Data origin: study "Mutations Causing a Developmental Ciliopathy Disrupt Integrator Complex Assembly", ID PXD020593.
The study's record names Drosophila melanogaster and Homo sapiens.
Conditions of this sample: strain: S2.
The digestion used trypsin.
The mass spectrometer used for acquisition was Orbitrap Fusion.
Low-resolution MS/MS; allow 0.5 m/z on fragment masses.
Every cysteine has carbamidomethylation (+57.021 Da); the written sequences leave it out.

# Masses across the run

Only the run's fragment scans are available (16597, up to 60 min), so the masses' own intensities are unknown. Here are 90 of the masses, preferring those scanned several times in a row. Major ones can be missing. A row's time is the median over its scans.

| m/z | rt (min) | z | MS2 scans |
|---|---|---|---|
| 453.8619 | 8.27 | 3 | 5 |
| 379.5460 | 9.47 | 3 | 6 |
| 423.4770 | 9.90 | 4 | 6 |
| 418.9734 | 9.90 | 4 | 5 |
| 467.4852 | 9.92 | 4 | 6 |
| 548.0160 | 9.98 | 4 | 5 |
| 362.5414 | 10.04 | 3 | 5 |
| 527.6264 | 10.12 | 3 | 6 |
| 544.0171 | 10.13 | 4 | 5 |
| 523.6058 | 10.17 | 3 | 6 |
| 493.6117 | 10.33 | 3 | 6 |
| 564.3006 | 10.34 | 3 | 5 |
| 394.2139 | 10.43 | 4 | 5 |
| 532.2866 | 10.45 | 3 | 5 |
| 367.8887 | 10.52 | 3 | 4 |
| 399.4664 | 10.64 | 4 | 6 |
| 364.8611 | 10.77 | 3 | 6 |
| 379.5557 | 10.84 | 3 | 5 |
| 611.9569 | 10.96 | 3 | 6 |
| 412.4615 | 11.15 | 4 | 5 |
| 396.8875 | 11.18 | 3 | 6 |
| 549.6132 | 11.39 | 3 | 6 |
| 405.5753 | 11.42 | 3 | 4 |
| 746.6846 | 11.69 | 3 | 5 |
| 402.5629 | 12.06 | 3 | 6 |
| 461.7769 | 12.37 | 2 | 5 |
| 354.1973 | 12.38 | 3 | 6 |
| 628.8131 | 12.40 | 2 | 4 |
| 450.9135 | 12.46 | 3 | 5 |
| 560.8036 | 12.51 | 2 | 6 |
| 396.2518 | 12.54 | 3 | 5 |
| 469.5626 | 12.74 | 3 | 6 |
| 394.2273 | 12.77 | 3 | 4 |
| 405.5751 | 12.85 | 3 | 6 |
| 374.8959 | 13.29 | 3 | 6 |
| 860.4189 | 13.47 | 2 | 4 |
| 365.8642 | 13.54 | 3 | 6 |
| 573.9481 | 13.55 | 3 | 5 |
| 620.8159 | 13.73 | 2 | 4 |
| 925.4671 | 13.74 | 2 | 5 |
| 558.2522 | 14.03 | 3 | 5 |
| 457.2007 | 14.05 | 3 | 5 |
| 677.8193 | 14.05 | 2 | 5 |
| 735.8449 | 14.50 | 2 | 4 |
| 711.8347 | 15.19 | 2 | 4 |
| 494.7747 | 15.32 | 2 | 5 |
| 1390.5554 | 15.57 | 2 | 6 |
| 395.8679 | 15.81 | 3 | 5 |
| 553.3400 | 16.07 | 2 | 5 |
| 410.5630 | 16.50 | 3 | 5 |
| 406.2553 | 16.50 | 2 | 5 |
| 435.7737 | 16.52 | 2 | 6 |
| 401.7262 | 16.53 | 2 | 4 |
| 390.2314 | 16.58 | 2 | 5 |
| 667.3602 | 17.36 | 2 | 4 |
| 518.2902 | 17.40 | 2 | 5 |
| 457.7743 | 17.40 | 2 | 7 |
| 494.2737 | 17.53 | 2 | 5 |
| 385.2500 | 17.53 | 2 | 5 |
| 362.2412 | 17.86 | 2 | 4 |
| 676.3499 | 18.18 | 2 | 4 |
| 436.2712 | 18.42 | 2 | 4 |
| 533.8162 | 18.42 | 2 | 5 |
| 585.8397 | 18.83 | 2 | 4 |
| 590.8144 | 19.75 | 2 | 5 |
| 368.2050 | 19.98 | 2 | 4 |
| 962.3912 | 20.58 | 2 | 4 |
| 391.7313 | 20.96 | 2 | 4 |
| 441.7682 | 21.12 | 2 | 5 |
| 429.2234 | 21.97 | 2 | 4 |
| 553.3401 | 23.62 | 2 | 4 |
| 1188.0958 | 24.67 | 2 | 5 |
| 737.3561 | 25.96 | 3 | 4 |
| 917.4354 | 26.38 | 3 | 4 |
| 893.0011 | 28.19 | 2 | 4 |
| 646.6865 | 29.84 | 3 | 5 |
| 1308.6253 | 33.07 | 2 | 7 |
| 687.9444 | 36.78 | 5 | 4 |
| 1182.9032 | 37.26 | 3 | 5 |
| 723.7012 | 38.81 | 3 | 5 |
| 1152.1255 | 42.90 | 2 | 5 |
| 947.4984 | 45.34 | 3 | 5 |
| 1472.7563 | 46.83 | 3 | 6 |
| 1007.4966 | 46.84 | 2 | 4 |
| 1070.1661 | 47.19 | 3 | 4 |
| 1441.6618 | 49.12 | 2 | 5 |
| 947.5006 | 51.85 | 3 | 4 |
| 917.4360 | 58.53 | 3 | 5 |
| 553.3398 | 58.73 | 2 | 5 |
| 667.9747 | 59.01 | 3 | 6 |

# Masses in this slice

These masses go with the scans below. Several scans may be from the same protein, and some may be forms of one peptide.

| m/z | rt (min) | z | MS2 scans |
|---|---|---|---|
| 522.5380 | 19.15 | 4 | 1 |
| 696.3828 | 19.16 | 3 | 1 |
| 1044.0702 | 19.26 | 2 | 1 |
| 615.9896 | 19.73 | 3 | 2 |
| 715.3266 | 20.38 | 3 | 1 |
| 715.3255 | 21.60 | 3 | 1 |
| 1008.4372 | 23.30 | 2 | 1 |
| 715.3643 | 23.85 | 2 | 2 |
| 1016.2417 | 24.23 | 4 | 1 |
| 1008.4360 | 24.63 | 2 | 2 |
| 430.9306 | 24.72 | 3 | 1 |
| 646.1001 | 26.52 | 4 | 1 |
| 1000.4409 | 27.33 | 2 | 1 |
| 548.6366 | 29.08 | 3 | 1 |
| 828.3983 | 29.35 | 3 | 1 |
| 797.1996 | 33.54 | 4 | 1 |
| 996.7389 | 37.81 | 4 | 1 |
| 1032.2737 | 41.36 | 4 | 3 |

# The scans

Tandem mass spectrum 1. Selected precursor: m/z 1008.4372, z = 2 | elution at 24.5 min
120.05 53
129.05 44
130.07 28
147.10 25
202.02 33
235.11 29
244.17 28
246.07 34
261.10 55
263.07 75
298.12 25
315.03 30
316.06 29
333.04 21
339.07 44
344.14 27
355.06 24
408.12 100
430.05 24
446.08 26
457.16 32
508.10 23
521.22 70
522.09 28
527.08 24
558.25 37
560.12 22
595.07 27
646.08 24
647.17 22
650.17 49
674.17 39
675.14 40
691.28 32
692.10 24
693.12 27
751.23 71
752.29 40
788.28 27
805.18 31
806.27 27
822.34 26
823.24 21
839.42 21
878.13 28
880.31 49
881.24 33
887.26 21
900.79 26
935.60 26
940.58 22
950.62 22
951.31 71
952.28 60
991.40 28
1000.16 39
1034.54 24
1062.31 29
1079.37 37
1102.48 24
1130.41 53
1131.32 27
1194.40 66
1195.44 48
Peak assignments:
m/z 129.05: y1-H2O
m/z 147.10: y1
m/z 235.11: a2
m/z 261.10: y2
m/z 263.07: b2
m/z 408.12: y3
m/z 508.10: b4
m/z 521.22: y4
m/z 522.09: y4 13C
m/z 595.07: b5
m/z 650.17: y5
m/z 751.23: y6
m/z 752.29: y6 13C
m/z 805.18: b7-NH3
m/z 822.34: b7
m/z 880.31: y7
m/z 881.24: y7 13C
m/z 951.31: y8
m/z 1079.37: y9
m/z 1194.40: y10
m/z 1195.44: y10 13C
Match: FDMNSNIDQAETEIM(+15.99)NK
Reliability: near certain, 99%

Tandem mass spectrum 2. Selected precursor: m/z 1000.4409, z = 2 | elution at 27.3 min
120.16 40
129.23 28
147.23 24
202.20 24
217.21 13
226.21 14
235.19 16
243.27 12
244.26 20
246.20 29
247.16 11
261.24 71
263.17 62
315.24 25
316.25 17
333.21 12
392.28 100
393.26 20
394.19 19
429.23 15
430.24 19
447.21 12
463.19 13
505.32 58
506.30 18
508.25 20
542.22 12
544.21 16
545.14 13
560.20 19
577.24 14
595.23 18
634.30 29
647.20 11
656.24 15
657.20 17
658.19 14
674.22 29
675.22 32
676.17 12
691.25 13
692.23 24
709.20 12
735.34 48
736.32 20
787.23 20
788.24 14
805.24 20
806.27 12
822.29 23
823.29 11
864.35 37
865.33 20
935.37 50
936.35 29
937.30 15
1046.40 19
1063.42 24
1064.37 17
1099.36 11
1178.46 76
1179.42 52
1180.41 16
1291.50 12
Against scan 1, this peptide measures about 15.99 Da lighter. Recurring here: that scan's b2, b4, b5, b7, y1 and y2. Moved by the same mass: scan 1's y3 to 392.28, y4 to 505.32, y5 to 634.30, y6 to 735.34, y7 to 864.35.
Peak assignments:
m/z 129.23: y1-H2O
m/z 147.23: y1
m/z 235.19: a2
m/z 243.27: y2-H2O
m/z 261.24: y2
m/z 263.17: b2
m/z 392.28: y3
m/z 393.26: y3 13C
m/z 505.32: y4
m/z 506.30: y4 13C
m/z 508.25: b4
m/z 577.24: b5-H2O
m/z 595.23: b5
m/z 634.30: y5
m/z 691.25: b6-H2O
m/z 692.23: b6-NH3
m/z 709.20: b6
m/z 735.34: y6
m/z 736.32: y6 13C
m/z 805.24: b7-NH3
m/z 806.27: b7-NH3 13C
m/z 822.29: b7
m/z 823.29: b7 13C
m/z 864.35: y7
m/z 865.33: y7 13C
m/z 935.37: y8
m/z 936.35: y8 13C
m/z 1046.40: y9-NH3
m/z 1063.42: y9
m/z 1064.37: y9 13C
m/z 1178.46: y10
m/z 1179.42: y10 13C
m/z 1291.50: y11
Match: FDMNSNIDQAETEIMNK
Reliability: near certain, 99%

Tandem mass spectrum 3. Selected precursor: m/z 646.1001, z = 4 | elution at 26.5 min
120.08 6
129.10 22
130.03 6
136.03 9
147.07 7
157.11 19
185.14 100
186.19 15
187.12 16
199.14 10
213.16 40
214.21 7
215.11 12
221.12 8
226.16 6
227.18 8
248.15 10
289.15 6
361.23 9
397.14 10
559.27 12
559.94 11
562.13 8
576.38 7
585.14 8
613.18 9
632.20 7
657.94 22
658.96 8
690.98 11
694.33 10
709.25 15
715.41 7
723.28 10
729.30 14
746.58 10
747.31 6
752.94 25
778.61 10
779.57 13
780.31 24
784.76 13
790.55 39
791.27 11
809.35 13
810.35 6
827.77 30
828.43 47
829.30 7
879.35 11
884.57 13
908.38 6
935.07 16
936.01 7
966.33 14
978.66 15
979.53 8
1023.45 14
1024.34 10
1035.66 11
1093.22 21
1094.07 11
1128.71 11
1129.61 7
Peak assignments:
m/z 120.08: immonium F
m/z 129.10: y1-H2O
m/z 136.03: immonium Y
m/z 147.07: y1
m/z 185.14: a2
m/z 213.16: b2
m/z 248.15: y2
m/z 361.23: y3
m/z 397.14: b4
m/z 576.38: y10(2+)
m/z 657.94: y11(2+)
m/z 690.98: y18(3+)
m/z 694.33: y6
m/z 715.41: y12(2+)
m/z 729.30: y19(3+)
m/z 752.94: y20(3+)
m/z 779.57: y13(2+)
m/z 780.31: b14(2+)
m/z 790.55: y21(3+)
m/z 791.27: y7-H2O
m/z 809.35: y7
m/z 810.35: y7 13C
m/z 827.77: y14(2+)
m/z 884.57: y15(2+)
m/z 908.38: y8
m/z 935.07: y16(2+)
m/z 978.66: y17(2+)
m/z 1023.45: y9
m/z 1024.34: y9 13C
m/z 1035.66: y18(2+)
m/z 1093.22: y19(2+)
m/z 1128.71: y20(2+)
Match: VILADNSTIPKDYKDVDFSVLTK
Reliability: near certain, 99%

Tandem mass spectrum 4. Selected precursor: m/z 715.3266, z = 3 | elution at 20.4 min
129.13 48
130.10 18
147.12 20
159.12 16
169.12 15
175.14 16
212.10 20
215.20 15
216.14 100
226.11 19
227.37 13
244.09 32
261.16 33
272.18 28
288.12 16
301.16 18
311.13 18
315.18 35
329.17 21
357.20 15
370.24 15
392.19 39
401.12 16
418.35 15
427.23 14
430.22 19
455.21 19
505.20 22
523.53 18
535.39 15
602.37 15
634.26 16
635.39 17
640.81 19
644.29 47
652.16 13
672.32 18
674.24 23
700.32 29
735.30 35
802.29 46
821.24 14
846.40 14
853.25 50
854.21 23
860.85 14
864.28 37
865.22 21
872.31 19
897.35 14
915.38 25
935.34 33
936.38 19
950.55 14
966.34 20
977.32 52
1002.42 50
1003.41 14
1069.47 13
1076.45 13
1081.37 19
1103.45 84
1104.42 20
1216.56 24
Relative to scan 2, this peptide measures about 144.09 Da heavier. Recurring here: scan 2's y1, y2, y3, y4, y5, y6, y7 and y8. Shifted by that mass: scan 2's b4 to 652.16 (b5 here), b6 to 853.25 (b7 here), b7 to 966.34 (b8 here).
Peak assignments:
m/z 129.13: y1-H2O
m/z 147.12: y1
m/z 261.16: y2
m/z 370.24: b6(2+)
m/z 392.19: y3
m/z 427.23: b7(2+)
m/z 505.20: y4
m/z 634.26: y5
m/z 640.81: b11(2+)
m/z 652.16: b5
m/z 735.30: y6
m/z 846.40: y7-H2O
m/z 853.25: b7
m/z 854.21: b7 13C
m/z 864.28: y7
m/z 865.22: y7 13C
m/z 935.34: y8
m/z 936.38: y8 13C
m/z 966.34: b8
m/z 1081.37: b9
Match: KFDM(+15.99)NSNIDQAETEIMNK
Reliability: near certain, 99%

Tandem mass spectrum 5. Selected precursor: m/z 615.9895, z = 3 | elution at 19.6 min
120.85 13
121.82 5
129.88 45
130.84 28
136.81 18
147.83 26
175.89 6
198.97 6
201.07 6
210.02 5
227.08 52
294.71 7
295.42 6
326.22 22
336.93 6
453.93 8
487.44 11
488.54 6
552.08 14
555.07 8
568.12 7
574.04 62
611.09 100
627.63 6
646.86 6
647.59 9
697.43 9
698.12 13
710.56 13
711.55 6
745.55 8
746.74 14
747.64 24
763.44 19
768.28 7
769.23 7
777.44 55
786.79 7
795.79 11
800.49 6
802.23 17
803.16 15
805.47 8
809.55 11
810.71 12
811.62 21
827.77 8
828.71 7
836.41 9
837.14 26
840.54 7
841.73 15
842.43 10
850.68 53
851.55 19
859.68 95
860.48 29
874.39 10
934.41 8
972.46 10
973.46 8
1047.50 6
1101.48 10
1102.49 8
Peak assignments:
m/z 147.83: y2(2+)
m/z 227.08: b4(2+)
m/z 326.22: a3
m/z 646.86: b10(2+)
m/z 697.43: y10(2+)
m/z 710.56: y5
m/z 711.55: y5 13C
m/z 745.55: b6
m/z 746.74: y11(2+)
m/z 809.55: y6
m/z 810.71: y12(2+)
m/z 850.68: b13(2+)
m/z 859.68: y13(2+)
m/z 874.39: b7
m/z 972.46: y7
m/z 1101.48: y8
m/z 1102.49: y8 13C
Match: KPQVYEEYVRPYFK
Reliability: near certain, 99%

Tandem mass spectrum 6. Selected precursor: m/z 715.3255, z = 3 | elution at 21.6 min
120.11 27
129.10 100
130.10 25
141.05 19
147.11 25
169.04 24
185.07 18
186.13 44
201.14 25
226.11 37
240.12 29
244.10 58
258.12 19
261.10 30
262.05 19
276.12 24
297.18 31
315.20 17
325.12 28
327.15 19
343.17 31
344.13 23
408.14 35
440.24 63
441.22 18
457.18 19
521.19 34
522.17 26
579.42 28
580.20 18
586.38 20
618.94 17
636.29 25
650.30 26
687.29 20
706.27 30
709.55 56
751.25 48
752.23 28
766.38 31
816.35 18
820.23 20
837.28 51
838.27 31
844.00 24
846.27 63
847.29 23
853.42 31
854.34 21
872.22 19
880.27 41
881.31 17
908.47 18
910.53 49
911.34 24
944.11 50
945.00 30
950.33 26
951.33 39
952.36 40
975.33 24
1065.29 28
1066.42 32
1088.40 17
Relative to scan 1, the neutral mass is about 128.09 Da heavier. Shared peaks include that scan's y1, y2, y3, y4, y5, y6, y7 and y8. Shifted by that mass: scan 1's b4 to 636.29 (b5 here), b7 to 950.33 (b8 here).
Peak assignments:
m/z 120.11: immonium F
m/z 129.10: y1-H2O
m/z 147.11: y1
m/z 244.10: y2-NH3
m/z 258.12: b2-H2O
m/z 261.10: y2
m/z 276.12: b2
m/z 408.14: y3
m/z 521.19: y4
m/z 636.29: b5
m/z 650.30: y5
m/z 706.27: b6-NH3
m/z 709.55: precursor-H2O(3+)
m/z 751.25: y6
m/z 752.23: y6 13C
m/z 820.23: b7-NH3
m/z 837.28: b7
m/z 838.27: b7 13C
m/z 880.27: y7
m/z 881.31: y7 13C
m/z 950.33: b8
m/z 951.33: y8
m/z 1065.29: b9
Match: KFDMNSNIDQAETEIM(+15.99)NK
Reliability: near certain, 99%

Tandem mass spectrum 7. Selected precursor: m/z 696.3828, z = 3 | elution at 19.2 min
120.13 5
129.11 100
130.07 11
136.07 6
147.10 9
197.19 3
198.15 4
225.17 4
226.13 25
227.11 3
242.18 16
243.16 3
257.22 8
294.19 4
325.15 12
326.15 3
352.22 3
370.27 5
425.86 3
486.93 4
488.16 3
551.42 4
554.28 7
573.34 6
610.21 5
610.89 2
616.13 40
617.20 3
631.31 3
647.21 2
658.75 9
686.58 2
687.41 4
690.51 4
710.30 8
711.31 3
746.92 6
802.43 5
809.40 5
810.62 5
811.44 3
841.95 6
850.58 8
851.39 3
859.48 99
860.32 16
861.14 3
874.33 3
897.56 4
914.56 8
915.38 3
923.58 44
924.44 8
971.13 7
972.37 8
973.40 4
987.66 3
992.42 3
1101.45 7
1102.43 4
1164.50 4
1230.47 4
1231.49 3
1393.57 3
Relative to scan 5, this peptide measures about 241.18 Da heavier. The peaks in common include scan 5's y5, y6, y11(2+) and y13(2+). Shifted by that mass, divided by the ion's charge: scan 5's b13(2+) to 971.13 (b15(2+) here).
Peak assignments:
m/z 120.13: immonium F
m/z 129.11: y1-H2O
m/z 136.07: immonium Y
m/z 147.10: y1
m/z 225.17: b2-NH3
m/z 242.18: b2
m/z 294.19: y2
m/z 352.22: b3-H2O
m/z 370.27: b3
m/z 486.93: y7(2+)
m/z 551.42: y8(2+)
m/z 554.28: y4
m/z 616.13: y9(2+) or y14(3+)
m/z 658.75: y15(3+)
m/z 710.30: y5
m/z 711.31: y5 13C
m/z 746.92: y11(2+)
m/z 809.40: y6
m/z 850.58: y13-H2O(2+)
m/z 859.48: y13(2+)
m/z 897.56: b14(2+)
m/z 923.58: y14(2+)
m/z 971.13: b15(2+)
m/z 987.66: y15(2+)
m/z 1393.57: y10
Match: LKKPQVYEEYVRPYFK
Reliability: near certain, 99%

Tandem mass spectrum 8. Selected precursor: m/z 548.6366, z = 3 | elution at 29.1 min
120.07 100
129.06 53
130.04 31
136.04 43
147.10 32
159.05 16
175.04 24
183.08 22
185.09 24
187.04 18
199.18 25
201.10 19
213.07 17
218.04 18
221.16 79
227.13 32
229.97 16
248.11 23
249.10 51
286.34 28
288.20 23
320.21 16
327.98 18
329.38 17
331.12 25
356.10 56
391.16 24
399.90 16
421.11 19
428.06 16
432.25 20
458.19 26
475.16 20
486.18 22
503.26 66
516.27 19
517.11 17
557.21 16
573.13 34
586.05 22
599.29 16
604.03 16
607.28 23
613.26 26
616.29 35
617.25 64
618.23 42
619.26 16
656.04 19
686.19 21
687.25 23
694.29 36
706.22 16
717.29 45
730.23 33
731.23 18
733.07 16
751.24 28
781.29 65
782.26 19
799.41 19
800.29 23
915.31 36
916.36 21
Peak assignments:
m/z 129.06: y1-H2O or b2(2+)
m/z 147.10: y1
m/z 218.04: y2
m/z 331.12: y3
m/z 432.25: y4
m/z 458.19: b8(2+) or a4
m/z 486.18: b4
m/z 503.26: y5
m/z 573.13: b5
m/z 599.29: y6-NH3
m/z 616.29: y6
m/z 686.19: b6
m/z 800.29: b7
m/z 915.31: b8
m/z 916.36: b8 13C
Match: VRDDSINDLIATIAK
Reliability: near certain, 99%

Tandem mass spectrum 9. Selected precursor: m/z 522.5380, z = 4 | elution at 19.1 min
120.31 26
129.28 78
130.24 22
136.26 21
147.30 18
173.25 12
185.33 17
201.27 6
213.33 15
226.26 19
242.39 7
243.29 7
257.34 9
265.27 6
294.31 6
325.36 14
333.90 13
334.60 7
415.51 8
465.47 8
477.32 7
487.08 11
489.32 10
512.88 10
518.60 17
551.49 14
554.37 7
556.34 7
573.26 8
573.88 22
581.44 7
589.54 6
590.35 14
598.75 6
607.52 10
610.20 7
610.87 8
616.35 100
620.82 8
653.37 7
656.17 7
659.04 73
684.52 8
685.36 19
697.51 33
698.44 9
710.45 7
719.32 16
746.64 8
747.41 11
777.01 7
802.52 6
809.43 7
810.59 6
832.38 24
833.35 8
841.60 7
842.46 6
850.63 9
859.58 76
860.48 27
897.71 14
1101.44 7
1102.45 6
The same neutral mass as scan 7, in a different charge state and at about the same time. The peaks in common include scan 7's y2, y4, y5, y6, y7(2+), y8(2+), y13(2+) and y15(3+).
Peak assignments:
m/z 120.31: immonium F
m/z 129.28: y1-H2O
m/z 136.26: immonium Y
m/z 147.30: y1
m/z 294.31: y2
m/z 465.47: y10(3+)
m/z 487.08: y7(2+)
m/z 551.49: y8(2+)
m/z 554.37: y4
m/z 659.04: y15(3+)
m/z 697.51: y10(2+)
m/z 710.45: y5
m/z 809.43: y6
m/z 850.63: y13-H2O(2+)
m/z 859.58: y13(2+)
m/z 897.71: b14(2+)
m/z 1101.44: y8
m/z 1102.45: y8 13C
Match: LKKPQVYEEYVRPYFK
Reliability: near certain, 99%

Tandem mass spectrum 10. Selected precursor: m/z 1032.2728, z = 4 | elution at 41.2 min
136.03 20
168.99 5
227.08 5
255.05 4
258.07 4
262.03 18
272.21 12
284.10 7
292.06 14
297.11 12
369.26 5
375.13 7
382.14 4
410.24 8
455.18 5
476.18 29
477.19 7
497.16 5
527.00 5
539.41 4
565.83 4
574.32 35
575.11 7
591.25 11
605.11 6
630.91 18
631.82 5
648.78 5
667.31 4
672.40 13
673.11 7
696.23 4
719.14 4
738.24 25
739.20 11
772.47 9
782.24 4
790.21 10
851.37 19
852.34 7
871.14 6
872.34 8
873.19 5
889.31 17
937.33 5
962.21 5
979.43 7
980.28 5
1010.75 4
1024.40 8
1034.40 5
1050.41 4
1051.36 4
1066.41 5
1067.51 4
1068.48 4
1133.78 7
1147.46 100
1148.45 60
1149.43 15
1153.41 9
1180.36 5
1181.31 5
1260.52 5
Peak assignments:
m/z 136.03: immonium Y
m/z 255.05: y2-NH3
m/z 262.03: b2
m/z 272.21: y2
m/z 375.13: b3
m/z 476.18: y4 or b4
m/z 574.32: y10(2+)
m/z 591.25: y5
m/z 605.11: b5
m/z 630.91: y11(2+)
m/z 672.40: b11(2+)
m/z 719.14: b6
m/z 738.24: y6
m/z 739.20: y6 13C
m/z 772.47: b13(2+)
m/z 790.21: b7
m/z 851.37: y7
m/z 852.34: y7 13C
m/z 872.34: b8-NH3
m/z 873.19: b8-NH3 13C
m/z 889.31: b8
m/z 979.43: y8
m/z 980.28: y8 13C
m/z 1024.40: a9
m/z 1034.40: b9-H2O
m/z 1050.41: y9
m/z 1147.46: y10
m/z 1148.45: y10 13C
m/z 1180.36: b10
m/z 1260.52: y11
Match: TCITENAVYQYLSPELDKLQLESGILPAQIFDGFPR
Reliability: very likely, 90%

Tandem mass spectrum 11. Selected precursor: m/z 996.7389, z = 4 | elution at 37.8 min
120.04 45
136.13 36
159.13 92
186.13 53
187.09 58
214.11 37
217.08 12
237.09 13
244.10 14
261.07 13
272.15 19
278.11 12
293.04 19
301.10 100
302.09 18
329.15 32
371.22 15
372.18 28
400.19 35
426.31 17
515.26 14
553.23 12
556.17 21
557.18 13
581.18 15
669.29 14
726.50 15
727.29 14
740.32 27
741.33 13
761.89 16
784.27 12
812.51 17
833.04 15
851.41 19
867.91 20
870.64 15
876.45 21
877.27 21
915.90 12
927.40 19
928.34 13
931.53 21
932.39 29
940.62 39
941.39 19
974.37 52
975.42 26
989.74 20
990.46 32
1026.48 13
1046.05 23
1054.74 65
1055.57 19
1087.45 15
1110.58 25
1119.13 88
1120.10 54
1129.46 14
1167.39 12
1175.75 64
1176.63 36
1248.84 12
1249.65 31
Peak assignments:
m/z 120.04: immonium F
m/z 136.13: immonium Y
m/z 159.13: a2
m/z 187.09: b2
m/z 261.07: y2-NH3
m/z 278.11: y2
m/z 301.10: b3
m/z 372.18: a4
m/z 400.19: b4
m/z 515.26: b5
m/z 556.17: y4
m/z 669.29: y5
m/z 726.50: y12(2+)
m/z 740.32: y6
m/z 741.33: y6 13C
m/z 761.89: y13(2+)
m/z 784.27: y20(3+)
m/z 812.51: y14(2+)
m/z 876.45: y15(2+)
m/z 940.62: y16(2+)
m/z 974.37: y8
m/z 975.42: y8 13C
m/z 990.46: y17(2+)
m/z 1054.74: y18(2+)
m/z 1087.45: y9
m/z 1119.13: y19(2+)
m/z 1175.75: y20(2+)
Match: SVNVDTSNYTYELFLEEVQQTAHVQLPHAIFMMK as its M+1 isotope
Reliability: very likely, 85%
Alternative assignments: something else (long shot, 15%)

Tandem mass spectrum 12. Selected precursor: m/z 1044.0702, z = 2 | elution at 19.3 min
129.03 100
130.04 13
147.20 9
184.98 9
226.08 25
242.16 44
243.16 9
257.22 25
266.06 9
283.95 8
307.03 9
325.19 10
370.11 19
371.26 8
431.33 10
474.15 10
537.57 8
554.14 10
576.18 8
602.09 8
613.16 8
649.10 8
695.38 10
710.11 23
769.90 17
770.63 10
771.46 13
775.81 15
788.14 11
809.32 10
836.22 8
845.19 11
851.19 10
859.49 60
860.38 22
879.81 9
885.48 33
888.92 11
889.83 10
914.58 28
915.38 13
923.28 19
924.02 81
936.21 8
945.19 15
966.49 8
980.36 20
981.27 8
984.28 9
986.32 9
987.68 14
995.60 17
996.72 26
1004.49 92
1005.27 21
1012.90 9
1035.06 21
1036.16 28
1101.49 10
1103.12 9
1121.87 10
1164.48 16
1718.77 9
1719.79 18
The same neutral mass as scan 7, in a different charge state and at about the same time. The peaks in common include scan 7's b3, y1, y4, y5, y6, y13(2+), y14(2+) and y15(2+).
Peak assignments:
m/z 129.03: y1-H2O
m/z 147.20: y1
m/z 242.16: b2
m/z 370.11: b3
m/z 554.14: y4
m/z 710.11: y5
m/z 809.32: y6
m/z 859.49: y13(2+)
m/z 923.28: y14(2+)
m/z 986.32: b8
m/z 987.68: y15(2+)
m/z 1035.06: precursor-H2O(2+)
m/z 1101.49: y8
Match: LKKPQVYEEYVRPYFK
Reliability: near certain, 99%

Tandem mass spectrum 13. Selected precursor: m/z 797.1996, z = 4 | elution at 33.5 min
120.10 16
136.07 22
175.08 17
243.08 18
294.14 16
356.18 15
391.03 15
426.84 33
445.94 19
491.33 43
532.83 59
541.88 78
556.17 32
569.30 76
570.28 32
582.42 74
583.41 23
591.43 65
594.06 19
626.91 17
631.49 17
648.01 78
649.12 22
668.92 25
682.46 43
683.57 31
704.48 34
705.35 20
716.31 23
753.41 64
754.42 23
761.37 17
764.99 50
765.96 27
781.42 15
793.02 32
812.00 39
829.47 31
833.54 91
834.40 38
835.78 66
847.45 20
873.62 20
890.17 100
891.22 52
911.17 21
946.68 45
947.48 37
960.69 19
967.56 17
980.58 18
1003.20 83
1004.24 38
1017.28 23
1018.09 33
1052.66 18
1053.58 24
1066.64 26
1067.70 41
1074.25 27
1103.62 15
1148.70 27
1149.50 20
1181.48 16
Peak assignments:
m/z 136.07: immonium Y
m/z 175.08: y1
m/z 294.14: b2
m/z 391.03: b3 or b6(2+)
m/z 426.84: b7(2+)
m/z 445.94: y8(2+)
m/z 491.33: b8(2+)
m/z 541.88: b9(2+)
m/z 556.17: y14(3+)
m/z 569.30: y5
m/z 570.28: y5 13C
m/z 591.43: b10(2+) or y10(2+)
m/z 626.91: y11(2+)
m/z 631.49: y16(3+)
m/z 648.01: b11(2+)
m/z 682.46: y6
m/z 704.48: b12(2+)
m/z 753.41: y7
m/z 754.42: y7 13C
m/z 761.37: b13(2+)
m/z 764.99: y13(2+)
m/z 781.42: b6
m/z 793.02: precursor-H2O(4+)
m/z 812.00: b20(3+)
m/z 829.47: b14(2+)
m/z 833.54: y14(2+)
m/z 835.78: b21(3+)
m/z 890.17: y15(2+)
m/z 911.17: b15(2+)
m/z 946.68: y16(2+)
m/z 967.56: b16(2+)
m/z 1003.20: y17(2+) or b17(2+)
m/z 1052.66: y18(2+)
m/z 1053.58: y9
m/z 1103.62: y19(2+)
m/z 1148.70: b19(2+)
m/z 1181.48: b10 or y10
Match: HRPYNLAETVLILHYLAQYHALPIALR
Reliability: near certain, 99%

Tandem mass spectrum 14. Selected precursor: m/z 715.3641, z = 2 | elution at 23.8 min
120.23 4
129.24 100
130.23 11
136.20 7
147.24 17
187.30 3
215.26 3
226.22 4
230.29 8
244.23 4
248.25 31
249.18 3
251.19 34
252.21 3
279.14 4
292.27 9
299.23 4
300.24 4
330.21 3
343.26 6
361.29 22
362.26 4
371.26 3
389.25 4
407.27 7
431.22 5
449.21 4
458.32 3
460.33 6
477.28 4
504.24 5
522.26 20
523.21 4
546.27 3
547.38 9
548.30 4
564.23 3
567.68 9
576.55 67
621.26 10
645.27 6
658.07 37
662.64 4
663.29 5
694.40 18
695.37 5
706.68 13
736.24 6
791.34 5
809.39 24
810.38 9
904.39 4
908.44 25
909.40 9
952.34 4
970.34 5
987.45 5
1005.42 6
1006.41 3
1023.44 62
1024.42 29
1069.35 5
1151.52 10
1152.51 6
Against scan 3, this peptide measures about 1151.66 Da lighter. The peaks in common include scan 3's y2, y3, y6, y7, y8, y9, y10(2+) and y11(2+).
Peak assignments:
m/z 120.23: immonium F
m/z 129.24: y1-H2O
m/z 136.20: immonium Y
m/z 147.24: y1
m/z 230.29: y2-H2O
m/z 248.25: y2
m/z 251.19: a2
m/z 279.14: b2
m/z 343.26: y3-H2O
m/z 361.29: y3
m/z 362.26: y3 13C
m/z 389.25: b3-H2O
m/z 407.27: b3
m/z 460.33: y4
m/z 504.24: b4-H2O
m/z 522.26: b4
m/z 523.21: b4 13C
m/z 547.38: y5
m/z 548.30: y5 13C
m/z 576.55: y10(2+)
m/z 621.26: b5
m/z 658.07: y11(2+)
m/z 694.40: y6
m/z 695.37: y6 13C
m/z 706.68: precursor-H2O(2+)
m/z 736.24: b6
m/z 791.34: y7-H2O
m/z 809.39: y7
m/z 810.38: y7 13C
m/z 908.44: y8
m/z 909.40: y8 13C
m/z 952.34: b8-H2O
m/z 970.34: b8
m/z 1005.42: y9-H2O
m/z 1006.41: y9-H2O 13C
m/z 1023.44: y9
m/z 1024.42: y9 13C
m/z 1069.35: b9
m/z 1151.52: y10
m/z 1152.51: y10 13C
Match: DYKDVDFSVLTK
Reliability: near certain, 99%

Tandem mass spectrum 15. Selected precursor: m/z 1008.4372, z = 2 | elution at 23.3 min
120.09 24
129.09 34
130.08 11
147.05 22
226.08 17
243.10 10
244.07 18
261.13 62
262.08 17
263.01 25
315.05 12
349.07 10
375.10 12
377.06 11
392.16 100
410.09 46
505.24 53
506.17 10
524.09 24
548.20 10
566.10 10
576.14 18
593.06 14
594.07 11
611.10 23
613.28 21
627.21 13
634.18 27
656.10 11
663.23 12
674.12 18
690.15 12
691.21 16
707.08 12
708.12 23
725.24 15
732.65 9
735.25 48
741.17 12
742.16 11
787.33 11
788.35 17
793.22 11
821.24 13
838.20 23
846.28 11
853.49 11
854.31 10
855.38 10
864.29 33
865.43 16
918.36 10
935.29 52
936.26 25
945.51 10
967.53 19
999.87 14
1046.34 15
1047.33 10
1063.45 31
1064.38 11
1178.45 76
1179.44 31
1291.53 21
Same precursor as scan 1. A modification may sit on another residue here, which would move the fragments between the two sites. Recurring here: that scan's b2, y1 and y2.
Peak assignments:
m/z 129.09: y1-H2O
m/z 147.05: y1
m/z 243.10: y2-H2O
m/z 244.07: y2-NH3
m/z 261.13: y2
m/z 263.01: b2
m/z 375.10: y3-NH3
m/z 392.16: y3
m/z 410.09: b3
m/z 505.24: y4
m/z 524.09: b4
m/z 593.06: b5-H2O
m/z 611.10: b5
m/z 634.18: y5
m/z 707.08: b6-H2O
m/z 708.12: b6-NH3
m/z 725.24: b6
m/z 735.25: y6
m/z 821.24: b7-NH3
m/z 838.20: b7
m/z 846.28: y7-H2O
m/z 864.29: y7
m/z 865.43: y7 13C
m/z 918.36: y8-NH3
m/z 935.29: y8
m/z 1063.45: y9
m/z 1064.38: y9 13C
m/z 1178.45: y10
m/z 1179.44: y10 13C
m/z 1291.53: y11
Match: FDM(+15.99)NSNIDQAETEIMNK
Reliability: near certain, 99%

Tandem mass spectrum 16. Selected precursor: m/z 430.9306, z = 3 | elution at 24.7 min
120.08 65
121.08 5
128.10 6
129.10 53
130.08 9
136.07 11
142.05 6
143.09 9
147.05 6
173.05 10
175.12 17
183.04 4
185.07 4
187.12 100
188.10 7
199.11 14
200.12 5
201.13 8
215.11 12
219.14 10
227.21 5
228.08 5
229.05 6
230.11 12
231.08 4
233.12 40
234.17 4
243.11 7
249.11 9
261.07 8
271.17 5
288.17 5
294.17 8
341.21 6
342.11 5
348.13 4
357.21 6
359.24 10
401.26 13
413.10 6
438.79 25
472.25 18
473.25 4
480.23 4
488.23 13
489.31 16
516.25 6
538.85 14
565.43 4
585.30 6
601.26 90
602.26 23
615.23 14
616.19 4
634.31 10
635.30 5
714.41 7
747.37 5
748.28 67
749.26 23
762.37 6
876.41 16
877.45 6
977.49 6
Peak assignments:
m/z 120.08: immonium F
m/z 175.12: y1
m/z 187.12: a2
m/z 201.13: y3(2+)
m/z 215.11: b2
m/z 271.17: y2-NH3
m/z 288.17: y2
m/z 401.26: y3
m/z 438.79: y7(2+)
m/z 472.25: y4
m/z 473.25: y4 13C
m/z 480.23: y8-H2O(2+)
m/z 489.31: y8(2+)
m/z 538.85: y9(2+)
m/z 601.26: y5
m/z 602.26: y5 13C
m/z 748.28: y6
m/z 749.26: y6 13C
m/z 876.41: y7
m/z 877.45: y7 13C
m/z 977.49: y8
Match: TIVTKFEAILR
Reliability: near certain, 99%

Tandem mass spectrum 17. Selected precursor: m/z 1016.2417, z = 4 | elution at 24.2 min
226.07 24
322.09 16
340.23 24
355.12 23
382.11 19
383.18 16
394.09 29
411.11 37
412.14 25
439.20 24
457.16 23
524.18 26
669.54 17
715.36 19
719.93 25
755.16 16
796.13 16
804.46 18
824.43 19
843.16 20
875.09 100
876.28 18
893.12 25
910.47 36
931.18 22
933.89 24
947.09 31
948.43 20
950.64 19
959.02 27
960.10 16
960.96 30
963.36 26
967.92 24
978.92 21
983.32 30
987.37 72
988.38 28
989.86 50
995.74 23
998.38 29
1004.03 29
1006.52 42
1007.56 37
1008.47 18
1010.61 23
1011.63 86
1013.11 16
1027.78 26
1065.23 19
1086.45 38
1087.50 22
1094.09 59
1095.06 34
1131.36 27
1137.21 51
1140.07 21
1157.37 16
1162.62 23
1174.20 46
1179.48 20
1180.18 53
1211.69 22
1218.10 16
Peak assignments: no assignments
Match: unassigned

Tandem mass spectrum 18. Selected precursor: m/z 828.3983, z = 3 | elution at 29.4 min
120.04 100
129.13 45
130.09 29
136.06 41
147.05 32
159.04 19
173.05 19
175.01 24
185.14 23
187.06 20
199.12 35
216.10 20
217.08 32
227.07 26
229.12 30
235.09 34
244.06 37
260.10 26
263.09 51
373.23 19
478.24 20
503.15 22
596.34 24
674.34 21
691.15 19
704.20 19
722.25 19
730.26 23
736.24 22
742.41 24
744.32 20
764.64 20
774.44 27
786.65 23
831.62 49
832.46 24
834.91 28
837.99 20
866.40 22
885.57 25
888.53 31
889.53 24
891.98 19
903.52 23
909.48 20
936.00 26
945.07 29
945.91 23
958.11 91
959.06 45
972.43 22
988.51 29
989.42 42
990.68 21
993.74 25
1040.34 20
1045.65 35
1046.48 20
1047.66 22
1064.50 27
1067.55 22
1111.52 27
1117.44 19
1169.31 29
Compared with scan 2, the neutral mass is about 483.31 Da heavier. Recurring here: scan 2's b2 and y1. Moved by the same mass: that scan's y2 to 744.32 (y6 here), y5 to 1117.44 (y9 here).
Peak assignments:
m/z 120.04: immonium F
m/z 129.13: y1-H2O
m/z 147.05: y1
m/z 187.06: y3(2+)
m/z 235.09: a2
m/z 260.10: y2
m/z 263.09: b2
m/z 373.23: y3
m/z 674.34: y11(2+)
m/z 691.15: b6-H2O
m/z 744.32: y6
m/z 831.62: y14(2+)
m/z 945.07: y16(2+)
m/z 988.51: y8 or y17(2+)
m/z 1045.65: y18(2+)
m/z 1111.52: y19(2+)
m/z 1117.44: y9
Match: FDMNSNIDQAETEIMNKEILK
Reliability: near certain, 99%

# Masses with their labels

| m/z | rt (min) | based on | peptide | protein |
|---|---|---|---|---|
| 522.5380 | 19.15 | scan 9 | LKKPQVYEEYVRPYFK | Uncharacterized protein, isoform D (M9PDQ9) |
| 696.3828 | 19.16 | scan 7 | LKKPQVYEEYVRPYFK | Uncharacterized protein, isoform D (M9PDQ9) |
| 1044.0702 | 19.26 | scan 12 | LKKPQVYEEYVRPYFK | Uncharacterized protein, isoform D (M9PDQ9) |
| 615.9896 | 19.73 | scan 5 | KPQVYEEYVRPYFK | Uncharacterized protein, isoform D (M9PDQ9) |
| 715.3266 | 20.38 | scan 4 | KFDM(+15.99)NSNIDQAETEIMNK | Uncharacterized protein, isoform D (M9PDQ9) |
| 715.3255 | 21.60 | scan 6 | KFDMNSNIDQAETEIM(+15.99)NK | Uncharacterized protein, isoform D (M9PDQ9) |
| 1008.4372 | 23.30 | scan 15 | FDM(+15.99)NSNIDQAETEIMNK | Uncharacterized protein, isoform D (M9PDQ9) |
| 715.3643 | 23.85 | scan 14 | DYKDVDFSVLTK | Uncharacterized protein, isoform D (M9PDQ9) |
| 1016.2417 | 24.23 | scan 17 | no label | - |
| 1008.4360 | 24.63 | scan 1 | FDMNSNIDQAETEIM(+15.99)NK | Uncharacterized protein, isoform D (M9PDQ9) |
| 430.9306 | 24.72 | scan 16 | TIVTKFEAILR | Uncharacterized protein, isoform D (M9PDQ9) |
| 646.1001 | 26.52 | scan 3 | VILADNSTIPKDYKDVDFSVLTK | Uncharacterized protein, isoform D (M9PDQ9) |
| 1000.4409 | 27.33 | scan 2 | FDMNSNIDQAETEIMNK | Uncharacterized protein, isoform D (M9PDQ9) |
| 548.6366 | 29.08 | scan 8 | VRDDSINDLIATIAK | bon |
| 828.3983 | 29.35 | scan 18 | FDMNSNIDQAETEIMNKEILK | Uncharacterized protein, isoform D (M9PDQ9) |
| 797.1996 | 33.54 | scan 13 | HRPYNLAETVLILHYLAQYHALPIALR | Uncharacterized protein, isoform D (M9PDQ9) |
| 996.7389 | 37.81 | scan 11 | SVNVDTSNYTYELFLEEVQQTAHVQLPHAIFMMK as its M+1 isotope | Uncharacterized protein, isoform D (M9PDQ9) |
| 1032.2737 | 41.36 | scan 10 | TCITENAVYQYLSPELDKLQLESGILPAQIFDGFPR | Uncharacterized protein, isoform D (M9PDQ9) |

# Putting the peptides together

- Scans 1, 2, 3, 4, 5, 6, 7, 9, 10, 11, 12, 13, 14, 15, 16 and 18: 11 peptides of Uncharacterized protein, isoform D (Dmel\CG31974, M9PDQ9). These scans cover residues 83-118, 155-219, 335-391 and 397-407 of its 416 residues.